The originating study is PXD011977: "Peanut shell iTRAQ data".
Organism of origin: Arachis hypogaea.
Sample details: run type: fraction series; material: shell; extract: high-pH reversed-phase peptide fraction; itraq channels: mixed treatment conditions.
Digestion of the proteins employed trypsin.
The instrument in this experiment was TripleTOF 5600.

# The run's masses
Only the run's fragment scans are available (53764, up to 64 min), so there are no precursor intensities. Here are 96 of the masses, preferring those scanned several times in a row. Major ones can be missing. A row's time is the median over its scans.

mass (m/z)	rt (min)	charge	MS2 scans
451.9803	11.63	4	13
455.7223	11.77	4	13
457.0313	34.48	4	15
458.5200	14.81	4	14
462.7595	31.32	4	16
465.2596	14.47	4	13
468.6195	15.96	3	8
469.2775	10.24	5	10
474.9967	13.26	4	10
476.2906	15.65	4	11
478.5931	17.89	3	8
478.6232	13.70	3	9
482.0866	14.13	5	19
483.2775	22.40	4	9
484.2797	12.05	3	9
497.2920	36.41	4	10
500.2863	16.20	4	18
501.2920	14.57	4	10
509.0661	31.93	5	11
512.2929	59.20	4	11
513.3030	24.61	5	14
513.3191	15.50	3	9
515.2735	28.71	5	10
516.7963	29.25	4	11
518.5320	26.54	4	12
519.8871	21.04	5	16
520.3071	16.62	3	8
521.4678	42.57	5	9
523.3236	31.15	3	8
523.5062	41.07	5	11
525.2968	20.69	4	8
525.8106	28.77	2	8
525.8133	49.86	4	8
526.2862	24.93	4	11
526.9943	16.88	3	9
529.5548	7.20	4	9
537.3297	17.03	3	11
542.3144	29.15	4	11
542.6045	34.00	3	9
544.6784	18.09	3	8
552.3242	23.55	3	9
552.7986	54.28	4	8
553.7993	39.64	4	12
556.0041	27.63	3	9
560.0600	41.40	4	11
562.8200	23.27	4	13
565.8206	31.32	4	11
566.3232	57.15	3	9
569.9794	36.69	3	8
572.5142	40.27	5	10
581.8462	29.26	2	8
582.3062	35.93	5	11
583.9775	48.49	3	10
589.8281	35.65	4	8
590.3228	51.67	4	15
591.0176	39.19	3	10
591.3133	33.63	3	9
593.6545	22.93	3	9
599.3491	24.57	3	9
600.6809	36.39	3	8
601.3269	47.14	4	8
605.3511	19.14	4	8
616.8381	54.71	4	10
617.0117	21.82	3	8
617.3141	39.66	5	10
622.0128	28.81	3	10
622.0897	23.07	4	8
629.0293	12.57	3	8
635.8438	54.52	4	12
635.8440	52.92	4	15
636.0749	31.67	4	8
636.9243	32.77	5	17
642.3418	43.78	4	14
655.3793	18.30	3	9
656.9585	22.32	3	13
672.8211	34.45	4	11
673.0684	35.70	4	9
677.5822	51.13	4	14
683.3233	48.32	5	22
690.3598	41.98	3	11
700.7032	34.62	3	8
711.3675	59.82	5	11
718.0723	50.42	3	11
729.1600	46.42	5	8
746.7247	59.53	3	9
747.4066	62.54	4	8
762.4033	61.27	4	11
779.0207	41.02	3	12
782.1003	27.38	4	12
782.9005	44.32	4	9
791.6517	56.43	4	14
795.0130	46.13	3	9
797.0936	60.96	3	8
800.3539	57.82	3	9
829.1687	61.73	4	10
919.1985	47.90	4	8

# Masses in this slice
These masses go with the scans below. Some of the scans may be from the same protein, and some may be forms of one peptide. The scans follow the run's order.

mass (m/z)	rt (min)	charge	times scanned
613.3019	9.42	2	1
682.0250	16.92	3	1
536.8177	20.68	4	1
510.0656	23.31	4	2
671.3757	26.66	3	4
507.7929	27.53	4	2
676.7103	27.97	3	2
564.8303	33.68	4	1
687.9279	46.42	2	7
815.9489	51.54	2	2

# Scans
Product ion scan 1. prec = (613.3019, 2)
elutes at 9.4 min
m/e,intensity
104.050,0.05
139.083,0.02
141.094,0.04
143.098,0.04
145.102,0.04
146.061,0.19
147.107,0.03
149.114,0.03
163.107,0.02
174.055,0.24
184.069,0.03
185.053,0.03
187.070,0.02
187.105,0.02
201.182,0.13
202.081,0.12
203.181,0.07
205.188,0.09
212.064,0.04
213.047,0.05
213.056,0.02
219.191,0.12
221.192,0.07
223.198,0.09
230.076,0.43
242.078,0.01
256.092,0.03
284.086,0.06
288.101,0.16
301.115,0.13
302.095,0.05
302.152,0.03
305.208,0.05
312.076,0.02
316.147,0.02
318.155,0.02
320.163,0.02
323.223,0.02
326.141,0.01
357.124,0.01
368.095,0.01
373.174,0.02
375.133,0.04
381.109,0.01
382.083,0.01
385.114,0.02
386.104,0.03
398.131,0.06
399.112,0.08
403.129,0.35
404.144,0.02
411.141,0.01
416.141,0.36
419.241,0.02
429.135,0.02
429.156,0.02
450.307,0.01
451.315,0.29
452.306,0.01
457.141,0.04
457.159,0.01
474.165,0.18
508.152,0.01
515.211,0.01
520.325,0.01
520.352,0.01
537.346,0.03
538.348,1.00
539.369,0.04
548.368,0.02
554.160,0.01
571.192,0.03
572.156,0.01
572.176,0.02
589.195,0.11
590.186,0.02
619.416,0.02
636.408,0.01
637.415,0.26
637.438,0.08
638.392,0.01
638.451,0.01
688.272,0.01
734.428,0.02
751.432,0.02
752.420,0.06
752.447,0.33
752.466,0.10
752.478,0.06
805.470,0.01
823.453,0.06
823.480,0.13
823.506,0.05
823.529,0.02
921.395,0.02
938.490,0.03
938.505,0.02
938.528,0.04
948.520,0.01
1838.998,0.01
Sequences that fit:
1. (+42.01)-MNDADVSK(+304.21)	firm
Protein: V-type proton ATPase subunit E (Ahy_B09g095480, A0A444XE77)
Assignments:
451.315	y1
538.348	y2
637.415	y3
752.447	y4
823.480	y5
938.505	y6
174.055	b1
288.101	b2
403.129	b3
474.165	b4
589.195	b5
688.272	b6
619.416	y3-H2O
734.428	y4-H2O
805.470	y5-H2O
385.114	b3-H2O
386.104	b3-NH3
457.141	b4-NH3
571.192	b5-H2O
572.156	b5-NH3
146.061	a1
375.133	a3
187.070	int. DA
202.081	int. ND-CO
230.076	int. ND
301.115	int. NDA
302.095	int. DAD
373.174	int. ADVS
416.141	int. NDAD
104.050	imm M

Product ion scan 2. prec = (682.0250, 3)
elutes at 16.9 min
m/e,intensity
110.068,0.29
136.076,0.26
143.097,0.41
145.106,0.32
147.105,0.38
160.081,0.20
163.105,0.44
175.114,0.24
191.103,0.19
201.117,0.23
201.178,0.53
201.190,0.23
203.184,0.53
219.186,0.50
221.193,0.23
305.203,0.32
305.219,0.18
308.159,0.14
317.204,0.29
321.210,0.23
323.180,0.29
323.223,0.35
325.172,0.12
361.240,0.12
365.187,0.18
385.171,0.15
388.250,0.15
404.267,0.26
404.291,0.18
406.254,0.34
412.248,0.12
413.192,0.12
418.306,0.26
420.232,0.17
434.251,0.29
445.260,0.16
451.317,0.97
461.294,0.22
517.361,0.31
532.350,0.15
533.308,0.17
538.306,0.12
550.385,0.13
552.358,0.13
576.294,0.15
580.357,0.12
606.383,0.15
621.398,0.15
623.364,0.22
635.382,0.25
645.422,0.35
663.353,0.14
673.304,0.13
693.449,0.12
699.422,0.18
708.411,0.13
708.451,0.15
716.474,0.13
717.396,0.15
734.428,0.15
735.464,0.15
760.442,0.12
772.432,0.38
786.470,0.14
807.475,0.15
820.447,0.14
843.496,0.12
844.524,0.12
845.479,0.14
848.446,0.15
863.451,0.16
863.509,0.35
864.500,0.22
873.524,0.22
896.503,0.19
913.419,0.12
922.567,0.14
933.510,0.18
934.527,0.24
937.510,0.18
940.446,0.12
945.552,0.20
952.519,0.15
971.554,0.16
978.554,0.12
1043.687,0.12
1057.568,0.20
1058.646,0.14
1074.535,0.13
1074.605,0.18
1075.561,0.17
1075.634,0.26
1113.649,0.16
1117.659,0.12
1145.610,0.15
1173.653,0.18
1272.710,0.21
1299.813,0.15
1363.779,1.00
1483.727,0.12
Sequences that fit:
1. (+304.21)-VLQAQDDVVSSM(+15.99)K(+304.21)	good
Protein: a variant or close relative of V-type proton ATPase subunit E (Ahy_B09g095480, A0A444XE77)
Assignments:
451.317	y1
772.432	y4
517.361	b2
645.422	b3
716.474	b4
844.524	b5
1173.653	b8
1272.710	b9
699.422	b4-NH3

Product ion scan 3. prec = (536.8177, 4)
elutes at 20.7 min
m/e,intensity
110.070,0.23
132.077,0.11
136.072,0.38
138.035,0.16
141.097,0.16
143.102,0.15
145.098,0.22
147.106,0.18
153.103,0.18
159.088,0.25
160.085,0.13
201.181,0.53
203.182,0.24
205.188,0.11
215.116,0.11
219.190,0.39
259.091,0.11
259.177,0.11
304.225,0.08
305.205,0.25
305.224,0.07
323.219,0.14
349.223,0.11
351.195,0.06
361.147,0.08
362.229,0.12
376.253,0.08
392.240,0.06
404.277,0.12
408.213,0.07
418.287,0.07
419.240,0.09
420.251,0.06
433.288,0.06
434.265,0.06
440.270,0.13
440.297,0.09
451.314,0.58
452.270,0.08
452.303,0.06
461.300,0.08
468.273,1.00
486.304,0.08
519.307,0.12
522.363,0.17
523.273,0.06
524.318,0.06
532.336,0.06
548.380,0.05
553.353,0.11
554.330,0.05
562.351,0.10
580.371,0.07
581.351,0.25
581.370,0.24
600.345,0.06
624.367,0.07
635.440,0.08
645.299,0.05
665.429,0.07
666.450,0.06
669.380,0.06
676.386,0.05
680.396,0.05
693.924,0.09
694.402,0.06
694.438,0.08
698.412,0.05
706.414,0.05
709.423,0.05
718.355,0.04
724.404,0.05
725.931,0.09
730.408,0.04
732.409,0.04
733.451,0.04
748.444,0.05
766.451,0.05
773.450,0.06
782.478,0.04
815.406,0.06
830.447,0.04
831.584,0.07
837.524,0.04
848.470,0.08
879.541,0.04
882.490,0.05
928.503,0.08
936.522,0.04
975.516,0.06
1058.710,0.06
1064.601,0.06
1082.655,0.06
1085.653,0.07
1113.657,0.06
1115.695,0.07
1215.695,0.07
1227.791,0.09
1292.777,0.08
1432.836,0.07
Sequences that fit:
1. (+304.21)-YLLGTSM(+15.99)ARPVIAK(+304.21)	firm
Protein: argininosuccinate synthase (Ahy_B04g071220, A0A444ZK96)
Assignments:
451.314	y1
522.363	y2
635.440	y3
1058.710	y7
1292.777	y9
725.931	y11(2+)
782.478	y12(2+)
468.273	b1
581.351	b2
694.438	b3
1432.836	y11-H2O
693.924	y11-CH4SO(2+)
773.450	y12-H2O(2+)
733.451	b4-H2O
666.450	a3

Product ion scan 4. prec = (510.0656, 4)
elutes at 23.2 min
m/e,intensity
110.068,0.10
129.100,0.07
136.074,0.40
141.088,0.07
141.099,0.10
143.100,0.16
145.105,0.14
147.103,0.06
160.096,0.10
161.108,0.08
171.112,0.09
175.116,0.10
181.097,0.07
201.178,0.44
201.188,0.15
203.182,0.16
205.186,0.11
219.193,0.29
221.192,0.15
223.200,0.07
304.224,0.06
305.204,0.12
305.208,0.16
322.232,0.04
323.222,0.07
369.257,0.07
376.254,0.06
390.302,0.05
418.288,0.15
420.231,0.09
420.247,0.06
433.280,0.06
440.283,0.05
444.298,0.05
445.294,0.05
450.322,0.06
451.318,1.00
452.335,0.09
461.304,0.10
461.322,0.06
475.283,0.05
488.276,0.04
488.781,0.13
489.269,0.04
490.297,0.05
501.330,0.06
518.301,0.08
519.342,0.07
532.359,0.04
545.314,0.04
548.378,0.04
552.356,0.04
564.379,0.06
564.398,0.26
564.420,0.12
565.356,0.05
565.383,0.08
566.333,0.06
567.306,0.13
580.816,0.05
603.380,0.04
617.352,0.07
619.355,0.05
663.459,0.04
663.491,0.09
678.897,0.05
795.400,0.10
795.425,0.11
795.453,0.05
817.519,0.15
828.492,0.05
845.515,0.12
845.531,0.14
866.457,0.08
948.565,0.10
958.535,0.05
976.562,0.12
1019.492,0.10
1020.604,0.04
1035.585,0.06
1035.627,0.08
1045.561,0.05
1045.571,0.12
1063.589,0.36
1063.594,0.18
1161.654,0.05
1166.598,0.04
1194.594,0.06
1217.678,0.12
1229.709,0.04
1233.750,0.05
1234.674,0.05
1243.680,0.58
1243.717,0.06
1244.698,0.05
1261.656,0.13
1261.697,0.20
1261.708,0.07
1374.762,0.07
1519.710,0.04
Sequences that fit:
1. (+304.21)-RPLSSMSPTIVLK(+304.21)	firm
Protein: Glutathione hydrolase (Ahy_A10g050122, A0A445B8M8)
Assignments:
451.318	y1
564.398	y2
663.459	y3
461.322	b1
845.515	b5
976.562	b6
488.781	b6(2+)
1063.589	b7
580.816	b8(2+)
1261.697	b9
1374.762	b10
828.492	b5-NH3
958.535	b6-H2O
1045.571	b7-H2O
1243.680	b9-H2O
678.897	b10-H2O(2+)
817.519	a5
948.565	a6

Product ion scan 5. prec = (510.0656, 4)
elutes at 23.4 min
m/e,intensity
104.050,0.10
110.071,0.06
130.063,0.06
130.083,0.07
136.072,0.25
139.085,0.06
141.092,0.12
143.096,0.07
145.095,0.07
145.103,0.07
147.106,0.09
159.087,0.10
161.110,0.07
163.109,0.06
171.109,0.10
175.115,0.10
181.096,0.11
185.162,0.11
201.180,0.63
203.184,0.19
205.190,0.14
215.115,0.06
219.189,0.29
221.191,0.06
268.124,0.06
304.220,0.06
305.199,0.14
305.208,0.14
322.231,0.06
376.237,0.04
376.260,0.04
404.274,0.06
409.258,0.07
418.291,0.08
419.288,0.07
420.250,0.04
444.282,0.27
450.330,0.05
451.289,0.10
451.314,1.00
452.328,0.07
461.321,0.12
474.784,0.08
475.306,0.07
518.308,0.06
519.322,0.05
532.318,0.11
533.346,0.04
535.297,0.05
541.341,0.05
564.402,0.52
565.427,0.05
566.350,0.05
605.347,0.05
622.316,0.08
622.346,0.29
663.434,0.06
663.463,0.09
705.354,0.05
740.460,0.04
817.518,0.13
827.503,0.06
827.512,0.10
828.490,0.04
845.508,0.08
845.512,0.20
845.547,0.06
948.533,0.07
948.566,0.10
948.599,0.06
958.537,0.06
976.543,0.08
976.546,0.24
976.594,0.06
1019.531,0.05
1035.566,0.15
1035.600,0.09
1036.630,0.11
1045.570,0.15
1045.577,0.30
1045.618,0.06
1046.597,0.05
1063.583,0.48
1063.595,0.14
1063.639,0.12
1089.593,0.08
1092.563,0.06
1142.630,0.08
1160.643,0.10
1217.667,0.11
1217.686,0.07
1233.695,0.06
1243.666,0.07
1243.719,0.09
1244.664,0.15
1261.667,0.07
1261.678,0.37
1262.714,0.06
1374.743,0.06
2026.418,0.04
Same precursor as scan 4 and at about the same time. Shared peaks include scan 4's b1, b5, b6, b7, b9, y1, y2 and y3.
Sequences that fit:
1. (+304.21)-RPLSSMSPTIVLK(+304.21)	firm
Protein: Glutathione hydrolase (Ahy_A10g050122, A0A445B8M8)
Assignments:
451.314	y1
564.402	y2
663.463	y3
461.321	b1
845.512	b5
976.546	b6
1063.583	b7
1160.643	b8
1261.678	b9
1262.714	y9-NH3
541.341	b2-NH3
740.460	b4-H2O
827.503	b5-H2O
828.490	b5-NH3
958.537	b6-H2O
1045.577	b7-H2O
1142.630	b8-H2O
1243.666	b9-H2O
1244.664	b9-NH3
622.346	b9-H2O(2+)
817.518	a5
1233.695	a9

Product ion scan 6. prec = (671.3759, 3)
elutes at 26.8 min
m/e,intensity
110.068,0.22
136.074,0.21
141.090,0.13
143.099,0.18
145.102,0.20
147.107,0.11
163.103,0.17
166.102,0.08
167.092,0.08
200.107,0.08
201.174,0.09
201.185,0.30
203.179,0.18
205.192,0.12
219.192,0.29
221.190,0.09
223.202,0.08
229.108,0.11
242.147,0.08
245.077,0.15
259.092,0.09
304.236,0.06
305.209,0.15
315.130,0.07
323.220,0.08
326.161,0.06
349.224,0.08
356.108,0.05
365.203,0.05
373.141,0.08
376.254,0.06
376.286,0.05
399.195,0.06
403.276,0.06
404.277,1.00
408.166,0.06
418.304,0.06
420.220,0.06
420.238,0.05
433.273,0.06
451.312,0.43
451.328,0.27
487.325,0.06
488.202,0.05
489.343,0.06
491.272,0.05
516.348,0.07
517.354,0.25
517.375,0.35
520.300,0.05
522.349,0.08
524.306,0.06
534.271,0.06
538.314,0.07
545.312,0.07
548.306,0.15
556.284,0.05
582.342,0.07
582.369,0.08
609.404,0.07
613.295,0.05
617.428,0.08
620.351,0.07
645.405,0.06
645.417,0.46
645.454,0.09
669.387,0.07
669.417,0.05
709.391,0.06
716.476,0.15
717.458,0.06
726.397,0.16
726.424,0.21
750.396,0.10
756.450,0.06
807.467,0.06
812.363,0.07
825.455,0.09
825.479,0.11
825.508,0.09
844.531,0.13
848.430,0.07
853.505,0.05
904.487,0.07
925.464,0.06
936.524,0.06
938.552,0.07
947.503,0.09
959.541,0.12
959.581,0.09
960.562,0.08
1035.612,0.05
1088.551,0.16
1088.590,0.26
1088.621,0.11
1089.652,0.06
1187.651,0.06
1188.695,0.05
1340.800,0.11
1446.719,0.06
Sequences that fit:
1. (+304.21)-VLQAQDEVVGSMK(+304.21)	firm
Protein: V-type proton ATPase subunit E (Ahy_B09g095480, A0A444XE77)
Assignments:
451.312	y1
582.369	y2
669.387	y3
726.424	y4
825.479	y5
404.277	b1
517.375	b2
645.417	b3
844.531	b5
959.541	b6
1088.590	b7
1187.651	b8
709.391	y4-NH3
807.467	y5-H2O
376.286	a1
617.428	a3
315.130	int. AQD
305.209	whole tag

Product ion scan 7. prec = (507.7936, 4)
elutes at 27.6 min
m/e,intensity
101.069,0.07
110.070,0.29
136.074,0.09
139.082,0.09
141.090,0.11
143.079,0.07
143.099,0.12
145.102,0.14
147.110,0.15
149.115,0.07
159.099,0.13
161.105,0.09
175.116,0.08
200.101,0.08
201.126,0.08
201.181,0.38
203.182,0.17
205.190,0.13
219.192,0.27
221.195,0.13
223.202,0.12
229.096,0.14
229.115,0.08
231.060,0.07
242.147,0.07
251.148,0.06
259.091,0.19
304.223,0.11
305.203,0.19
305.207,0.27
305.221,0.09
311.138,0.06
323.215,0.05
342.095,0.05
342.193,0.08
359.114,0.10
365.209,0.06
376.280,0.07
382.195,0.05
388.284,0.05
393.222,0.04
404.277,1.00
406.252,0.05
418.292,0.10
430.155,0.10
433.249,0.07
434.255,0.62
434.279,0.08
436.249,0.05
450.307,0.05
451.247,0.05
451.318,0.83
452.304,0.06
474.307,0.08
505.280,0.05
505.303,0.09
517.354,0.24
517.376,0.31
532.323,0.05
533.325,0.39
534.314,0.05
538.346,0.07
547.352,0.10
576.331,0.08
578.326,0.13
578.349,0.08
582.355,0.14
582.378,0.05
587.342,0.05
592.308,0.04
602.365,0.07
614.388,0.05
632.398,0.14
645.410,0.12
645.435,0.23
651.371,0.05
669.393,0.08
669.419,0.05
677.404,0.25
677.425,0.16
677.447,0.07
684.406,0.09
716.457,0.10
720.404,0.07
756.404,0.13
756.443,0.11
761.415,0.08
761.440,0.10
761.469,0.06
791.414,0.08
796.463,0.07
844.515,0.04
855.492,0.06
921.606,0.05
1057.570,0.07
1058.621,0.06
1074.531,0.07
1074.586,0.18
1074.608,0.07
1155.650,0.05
Relative to scan 2, the neutral mass is about 15.91 Da lighter. The peaks in common include scan 2's b3, b4, b5 and y1.
Sequences that fit:
1. (+304.21)-VLQAQDDVVSSMK(+304.21)	firm
Protein: a variant or close relative of V-type proton ATPase subunit E (Ahy_B09g095480, A0A444XE77)
Assignments:
451.318	y1
582.355	y2
669.393	y3
855.492	y5
404.277	b1
645.435	b3
716.457	b4
844.515	b5
1074.586	b7
651.371	y3-H2O
1155.650	b8-H2O
376.280	a1
430.155	int. AQDD

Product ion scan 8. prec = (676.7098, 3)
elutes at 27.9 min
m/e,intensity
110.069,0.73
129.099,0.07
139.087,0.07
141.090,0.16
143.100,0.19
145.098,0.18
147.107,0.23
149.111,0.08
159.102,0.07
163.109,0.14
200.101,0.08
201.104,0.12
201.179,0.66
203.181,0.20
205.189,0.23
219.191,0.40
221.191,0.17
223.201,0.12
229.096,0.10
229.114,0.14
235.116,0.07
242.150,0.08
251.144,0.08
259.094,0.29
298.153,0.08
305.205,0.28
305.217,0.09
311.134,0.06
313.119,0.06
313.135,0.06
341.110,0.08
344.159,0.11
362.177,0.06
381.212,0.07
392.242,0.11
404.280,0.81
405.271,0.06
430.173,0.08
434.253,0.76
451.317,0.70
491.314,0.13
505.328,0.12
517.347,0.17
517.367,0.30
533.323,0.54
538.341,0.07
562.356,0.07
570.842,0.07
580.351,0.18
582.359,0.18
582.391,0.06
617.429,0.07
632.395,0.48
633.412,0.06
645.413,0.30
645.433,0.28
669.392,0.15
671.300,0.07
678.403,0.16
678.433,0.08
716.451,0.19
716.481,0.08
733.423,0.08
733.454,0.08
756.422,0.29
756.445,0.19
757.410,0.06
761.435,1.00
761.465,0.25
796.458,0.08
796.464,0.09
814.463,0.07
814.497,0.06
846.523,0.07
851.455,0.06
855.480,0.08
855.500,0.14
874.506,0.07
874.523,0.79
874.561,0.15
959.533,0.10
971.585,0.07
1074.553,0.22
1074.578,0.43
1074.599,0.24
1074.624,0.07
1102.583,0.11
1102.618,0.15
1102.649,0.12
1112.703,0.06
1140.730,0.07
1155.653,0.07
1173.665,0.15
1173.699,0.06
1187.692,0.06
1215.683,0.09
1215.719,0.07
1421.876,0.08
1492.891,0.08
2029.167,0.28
The same neutral mass as scan 7, at another charge and at about the same time. Recurring here: that scan's b1, b3, b4, b7, y1, y2, y3 and y5.
Sequences that fit:
1. (+304.21)-VLQAQDDVVSSMK(+304.21)	firm
Protein: a variant or close relative of V-type proton ATPase subunit E (Ahy_B09g095480, A0A444XE77)
Assignments:
451.317	y1
582.359	y2
669.392	y3
756.422	y4
855.500	y5
404.280	b1
517.367	b2
645.433	b3
716.451	b4
959.533	b6
1074.578	b7
1173.665	b8
1155.653	b8-H2O
617.429	a3
Probable co-eluting peptide: (+304.21)-EVVELPMLHPEK(+304.21), charge 3, m/z 677.05; its peaks: b2 533.323, b3 632.395, b4 761.435, b5 874.523, b7 1102.618

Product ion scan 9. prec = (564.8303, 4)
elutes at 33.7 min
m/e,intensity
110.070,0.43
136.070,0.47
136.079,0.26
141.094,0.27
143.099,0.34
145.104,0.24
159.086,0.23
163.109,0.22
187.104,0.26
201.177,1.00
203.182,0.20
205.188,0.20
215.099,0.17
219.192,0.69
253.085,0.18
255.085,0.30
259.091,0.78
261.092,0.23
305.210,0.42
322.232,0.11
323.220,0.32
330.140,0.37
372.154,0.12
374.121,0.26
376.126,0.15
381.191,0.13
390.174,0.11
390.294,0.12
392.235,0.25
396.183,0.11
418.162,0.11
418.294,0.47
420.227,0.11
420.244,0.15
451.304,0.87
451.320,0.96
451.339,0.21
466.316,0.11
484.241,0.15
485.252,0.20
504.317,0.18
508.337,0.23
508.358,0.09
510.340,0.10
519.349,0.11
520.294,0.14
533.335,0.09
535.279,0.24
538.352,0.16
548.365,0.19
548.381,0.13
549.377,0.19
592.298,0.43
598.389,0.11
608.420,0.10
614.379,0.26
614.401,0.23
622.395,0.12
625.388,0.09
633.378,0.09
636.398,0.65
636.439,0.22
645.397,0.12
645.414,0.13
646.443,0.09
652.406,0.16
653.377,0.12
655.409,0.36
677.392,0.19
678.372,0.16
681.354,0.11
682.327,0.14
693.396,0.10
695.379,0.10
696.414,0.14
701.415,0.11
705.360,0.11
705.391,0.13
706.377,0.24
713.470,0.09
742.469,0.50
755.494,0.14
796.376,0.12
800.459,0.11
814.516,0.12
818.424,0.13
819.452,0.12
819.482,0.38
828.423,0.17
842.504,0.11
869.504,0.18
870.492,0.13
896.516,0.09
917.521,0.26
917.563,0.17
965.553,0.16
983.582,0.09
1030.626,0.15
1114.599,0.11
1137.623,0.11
Sequences that fit:
1. (+304.21)-DDGILVIPTVADPPPK(+304.21) selected as M+1	good
Protein: Amidase domain-containing protein (Ahy_B03g062391, A0A444ZUG5)
Assignments:
451.320	y1
548.365	y2
645.414	y3
323.220	y3(2+)
742.469	y4
420.244	b1
592.298	b3
705.360	b4
917.521	b6
1030.626	b7
800.459	b5-H2O
305.210	whole tag

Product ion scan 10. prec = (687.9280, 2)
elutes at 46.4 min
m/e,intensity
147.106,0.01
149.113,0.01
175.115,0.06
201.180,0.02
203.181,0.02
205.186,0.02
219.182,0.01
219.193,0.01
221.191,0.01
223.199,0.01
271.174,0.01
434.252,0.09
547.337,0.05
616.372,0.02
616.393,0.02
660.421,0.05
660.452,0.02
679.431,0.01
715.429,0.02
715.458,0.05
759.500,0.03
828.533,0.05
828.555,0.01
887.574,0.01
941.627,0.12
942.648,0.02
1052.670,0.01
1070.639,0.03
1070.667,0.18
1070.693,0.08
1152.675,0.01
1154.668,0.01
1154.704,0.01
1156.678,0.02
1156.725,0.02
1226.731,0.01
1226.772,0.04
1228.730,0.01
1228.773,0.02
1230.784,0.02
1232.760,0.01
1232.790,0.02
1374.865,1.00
Sequences that fit:
1. (+304.21)-ELIVQSLLR	firm
Protein: V-type proton ATPase subunit E (Ahy_B09g095480, A0A444XE77)
Assignments:
616.372	y5
715.458	y6
828.533	y7
941.627	y8
434.252	b1
547.337	b2
660.421	b3
759.500	b4
271.174	y2-NH3
1070.639	b7-NH3
679.431	p-NH3(2+)
1374.865	p

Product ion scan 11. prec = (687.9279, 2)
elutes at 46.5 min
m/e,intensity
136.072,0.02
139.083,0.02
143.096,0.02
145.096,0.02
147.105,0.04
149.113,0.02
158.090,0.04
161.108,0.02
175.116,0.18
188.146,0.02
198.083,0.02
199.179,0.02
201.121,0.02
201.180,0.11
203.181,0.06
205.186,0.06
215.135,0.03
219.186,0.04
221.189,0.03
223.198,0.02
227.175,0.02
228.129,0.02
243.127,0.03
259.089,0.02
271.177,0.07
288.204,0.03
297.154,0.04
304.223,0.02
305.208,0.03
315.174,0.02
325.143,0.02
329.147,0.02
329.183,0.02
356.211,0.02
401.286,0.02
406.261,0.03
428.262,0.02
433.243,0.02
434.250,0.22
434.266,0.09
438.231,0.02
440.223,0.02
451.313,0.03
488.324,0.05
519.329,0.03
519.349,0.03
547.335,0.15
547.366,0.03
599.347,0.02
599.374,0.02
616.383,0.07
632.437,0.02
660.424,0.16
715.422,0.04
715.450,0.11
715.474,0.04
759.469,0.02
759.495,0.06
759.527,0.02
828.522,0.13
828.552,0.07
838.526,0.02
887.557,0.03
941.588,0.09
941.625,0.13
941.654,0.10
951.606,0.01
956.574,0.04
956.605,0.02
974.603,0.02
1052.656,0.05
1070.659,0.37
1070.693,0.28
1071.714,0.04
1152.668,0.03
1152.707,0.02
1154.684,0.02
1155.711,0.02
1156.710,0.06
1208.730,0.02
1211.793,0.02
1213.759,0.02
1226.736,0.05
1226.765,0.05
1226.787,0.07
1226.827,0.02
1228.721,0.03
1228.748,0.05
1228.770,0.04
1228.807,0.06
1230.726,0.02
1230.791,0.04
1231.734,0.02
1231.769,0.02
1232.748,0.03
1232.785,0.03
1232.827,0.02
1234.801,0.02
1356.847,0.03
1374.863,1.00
The same precursor as scan 10 and at about the same time. Shared peaks include scan 10's b1, b2, b3, b4, y5, y6, y7 and y8.
Sequences that fit:
1. (+304.21)-ELIVQSLLR	firm
Protein: V-type proton ATPase subunit E (Ahy_B09g095480, A0A444XE77)
Assignments:
175.116	y1
288.204	y2
401.286	y3
488.324	y4
616.383	y5
715.450	y6
828.522	y7
941.625	y8
434.250	b1
547.335	b2
660.424	b3
759.495	b4
887.557	b5
158.090	y1-NH3
271.177	y2-NH3
599.347	y5-NH3
956.574	b6-H2O
1070.659	b7-NH3
406.261	a1
519.349	a2
632.437	a3
1374.863	p
329.183	int. QSL

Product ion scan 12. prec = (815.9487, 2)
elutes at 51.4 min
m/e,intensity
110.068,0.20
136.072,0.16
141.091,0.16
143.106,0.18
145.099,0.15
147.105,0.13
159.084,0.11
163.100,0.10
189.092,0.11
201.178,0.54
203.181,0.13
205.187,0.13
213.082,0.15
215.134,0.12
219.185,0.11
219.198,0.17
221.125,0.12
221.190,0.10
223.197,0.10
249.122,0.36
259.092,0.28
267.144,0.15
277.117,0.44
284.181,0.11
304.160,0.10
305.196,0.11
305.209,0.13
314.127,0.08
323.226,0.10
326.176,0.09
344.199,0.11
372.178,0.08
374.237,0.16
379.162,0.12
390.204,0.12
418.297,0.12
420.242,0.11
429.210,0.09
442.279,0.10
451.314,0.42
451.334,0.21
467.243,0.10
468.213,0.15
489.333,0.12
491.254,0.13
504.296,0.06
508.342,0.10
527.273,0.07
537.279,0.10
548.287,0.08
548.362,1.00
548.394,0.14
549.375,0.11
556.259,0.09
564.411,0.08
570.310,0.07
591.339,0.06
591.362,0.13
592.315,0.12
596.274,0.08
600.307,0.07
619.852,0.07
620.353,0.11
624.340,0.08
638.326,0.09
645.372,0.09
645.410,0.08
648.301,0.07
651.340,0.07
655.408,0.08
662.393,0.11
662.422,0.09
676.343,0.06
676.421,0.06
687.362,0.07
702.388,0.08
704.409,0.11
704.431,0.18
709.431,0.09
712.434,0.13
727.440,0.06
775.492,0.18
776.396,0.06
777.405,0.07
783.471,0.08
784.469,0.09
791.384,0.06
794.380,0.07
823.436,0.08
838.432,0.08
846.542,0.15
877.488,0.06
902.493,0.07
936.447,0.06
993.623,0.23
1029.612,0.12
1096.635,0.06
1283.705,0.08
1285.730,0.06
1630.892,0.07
Sequences that fit:
1. FELTFFALNPK(+304.21)	firm
Protein: argininosuccinate synthase (Ahy_B04g071220, A0A444ZK96)
Assignments:
451.314	y1
548.362	y2
662.422	y3
775.492	y4
846.542	y5
993.623	y6
277.117	b2
390.204	b3
491.254	b4
638.326	b5
838.432	b7-H2O
249.122	a2

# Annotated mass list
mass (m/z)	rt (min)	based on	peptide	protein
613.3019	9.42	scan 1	(+42.01)-MNDADVSK(+304.21)	V-type proton ATPase subunit E (A0A444XE77)
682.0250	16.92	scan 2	(+304.21)-VLQAQDDVVSSM(+15.99)K(+304.21)	a variant or close relative of V-type proton ATPase subunit E (A0A444XE77)
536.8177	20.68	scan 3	(+304.21)-YLLGTSM(+15.99)ARPVIAK(+304.21)	argininosuccinate synthase (A0A444ZK96)
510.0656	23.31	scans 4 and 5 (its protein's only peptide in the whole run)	(+304.21)-RPLSSMSPTIVLK(+304.21)	Glutathione hydrolase (A0A445B8M8) (rests on one peptide)
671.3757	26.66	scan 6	(+304.21)-VLQAQDEVVGSMK(+304.21)	V-type proton ATPase subunit E (A0A444XE77)
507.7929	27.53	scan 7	(+304.21)-VLQAQDDVVSSMK(+304.21)	a variant or close relative of V-type proton ATPase subunit E (A0A444XE77)
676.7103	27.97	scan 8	(+304.21)-VLQAQDDVVSSMK(+304.21)	a variant or close relative of V-type proton ATPase subunit E (A0A444XE77)
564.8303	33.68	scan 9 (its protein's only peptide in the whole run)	(+304.21)-DDGILVIPTVADPPPK(+304.21) selected as M+1	Amidase domain-containing protein (A0A444ZUG5) (rests on one peptide)
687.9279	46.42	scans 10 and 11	(+304.21)-ELIVQSLLR	V-type proton ATPase subunit E (A0A444XE77)
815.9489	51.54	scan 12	FELTFFALNPK(+304.21)	argininosuccinate synthase (A0A444ZK96)

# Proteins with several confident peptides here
- Scans 1, 2, 6, 7, 8, 10 and 11: 4 peptides of V-type proton ATPase subunit E (Ahy_B09g095480, A0A444XE77) or of its close relatives.
- Scans 3 and 12: 2 peptides of argininosuccinate synthase (Ahy_B04g071220, A0A444ZK96). These scans cover residues 169-182 and 214-224 of its 486 residues.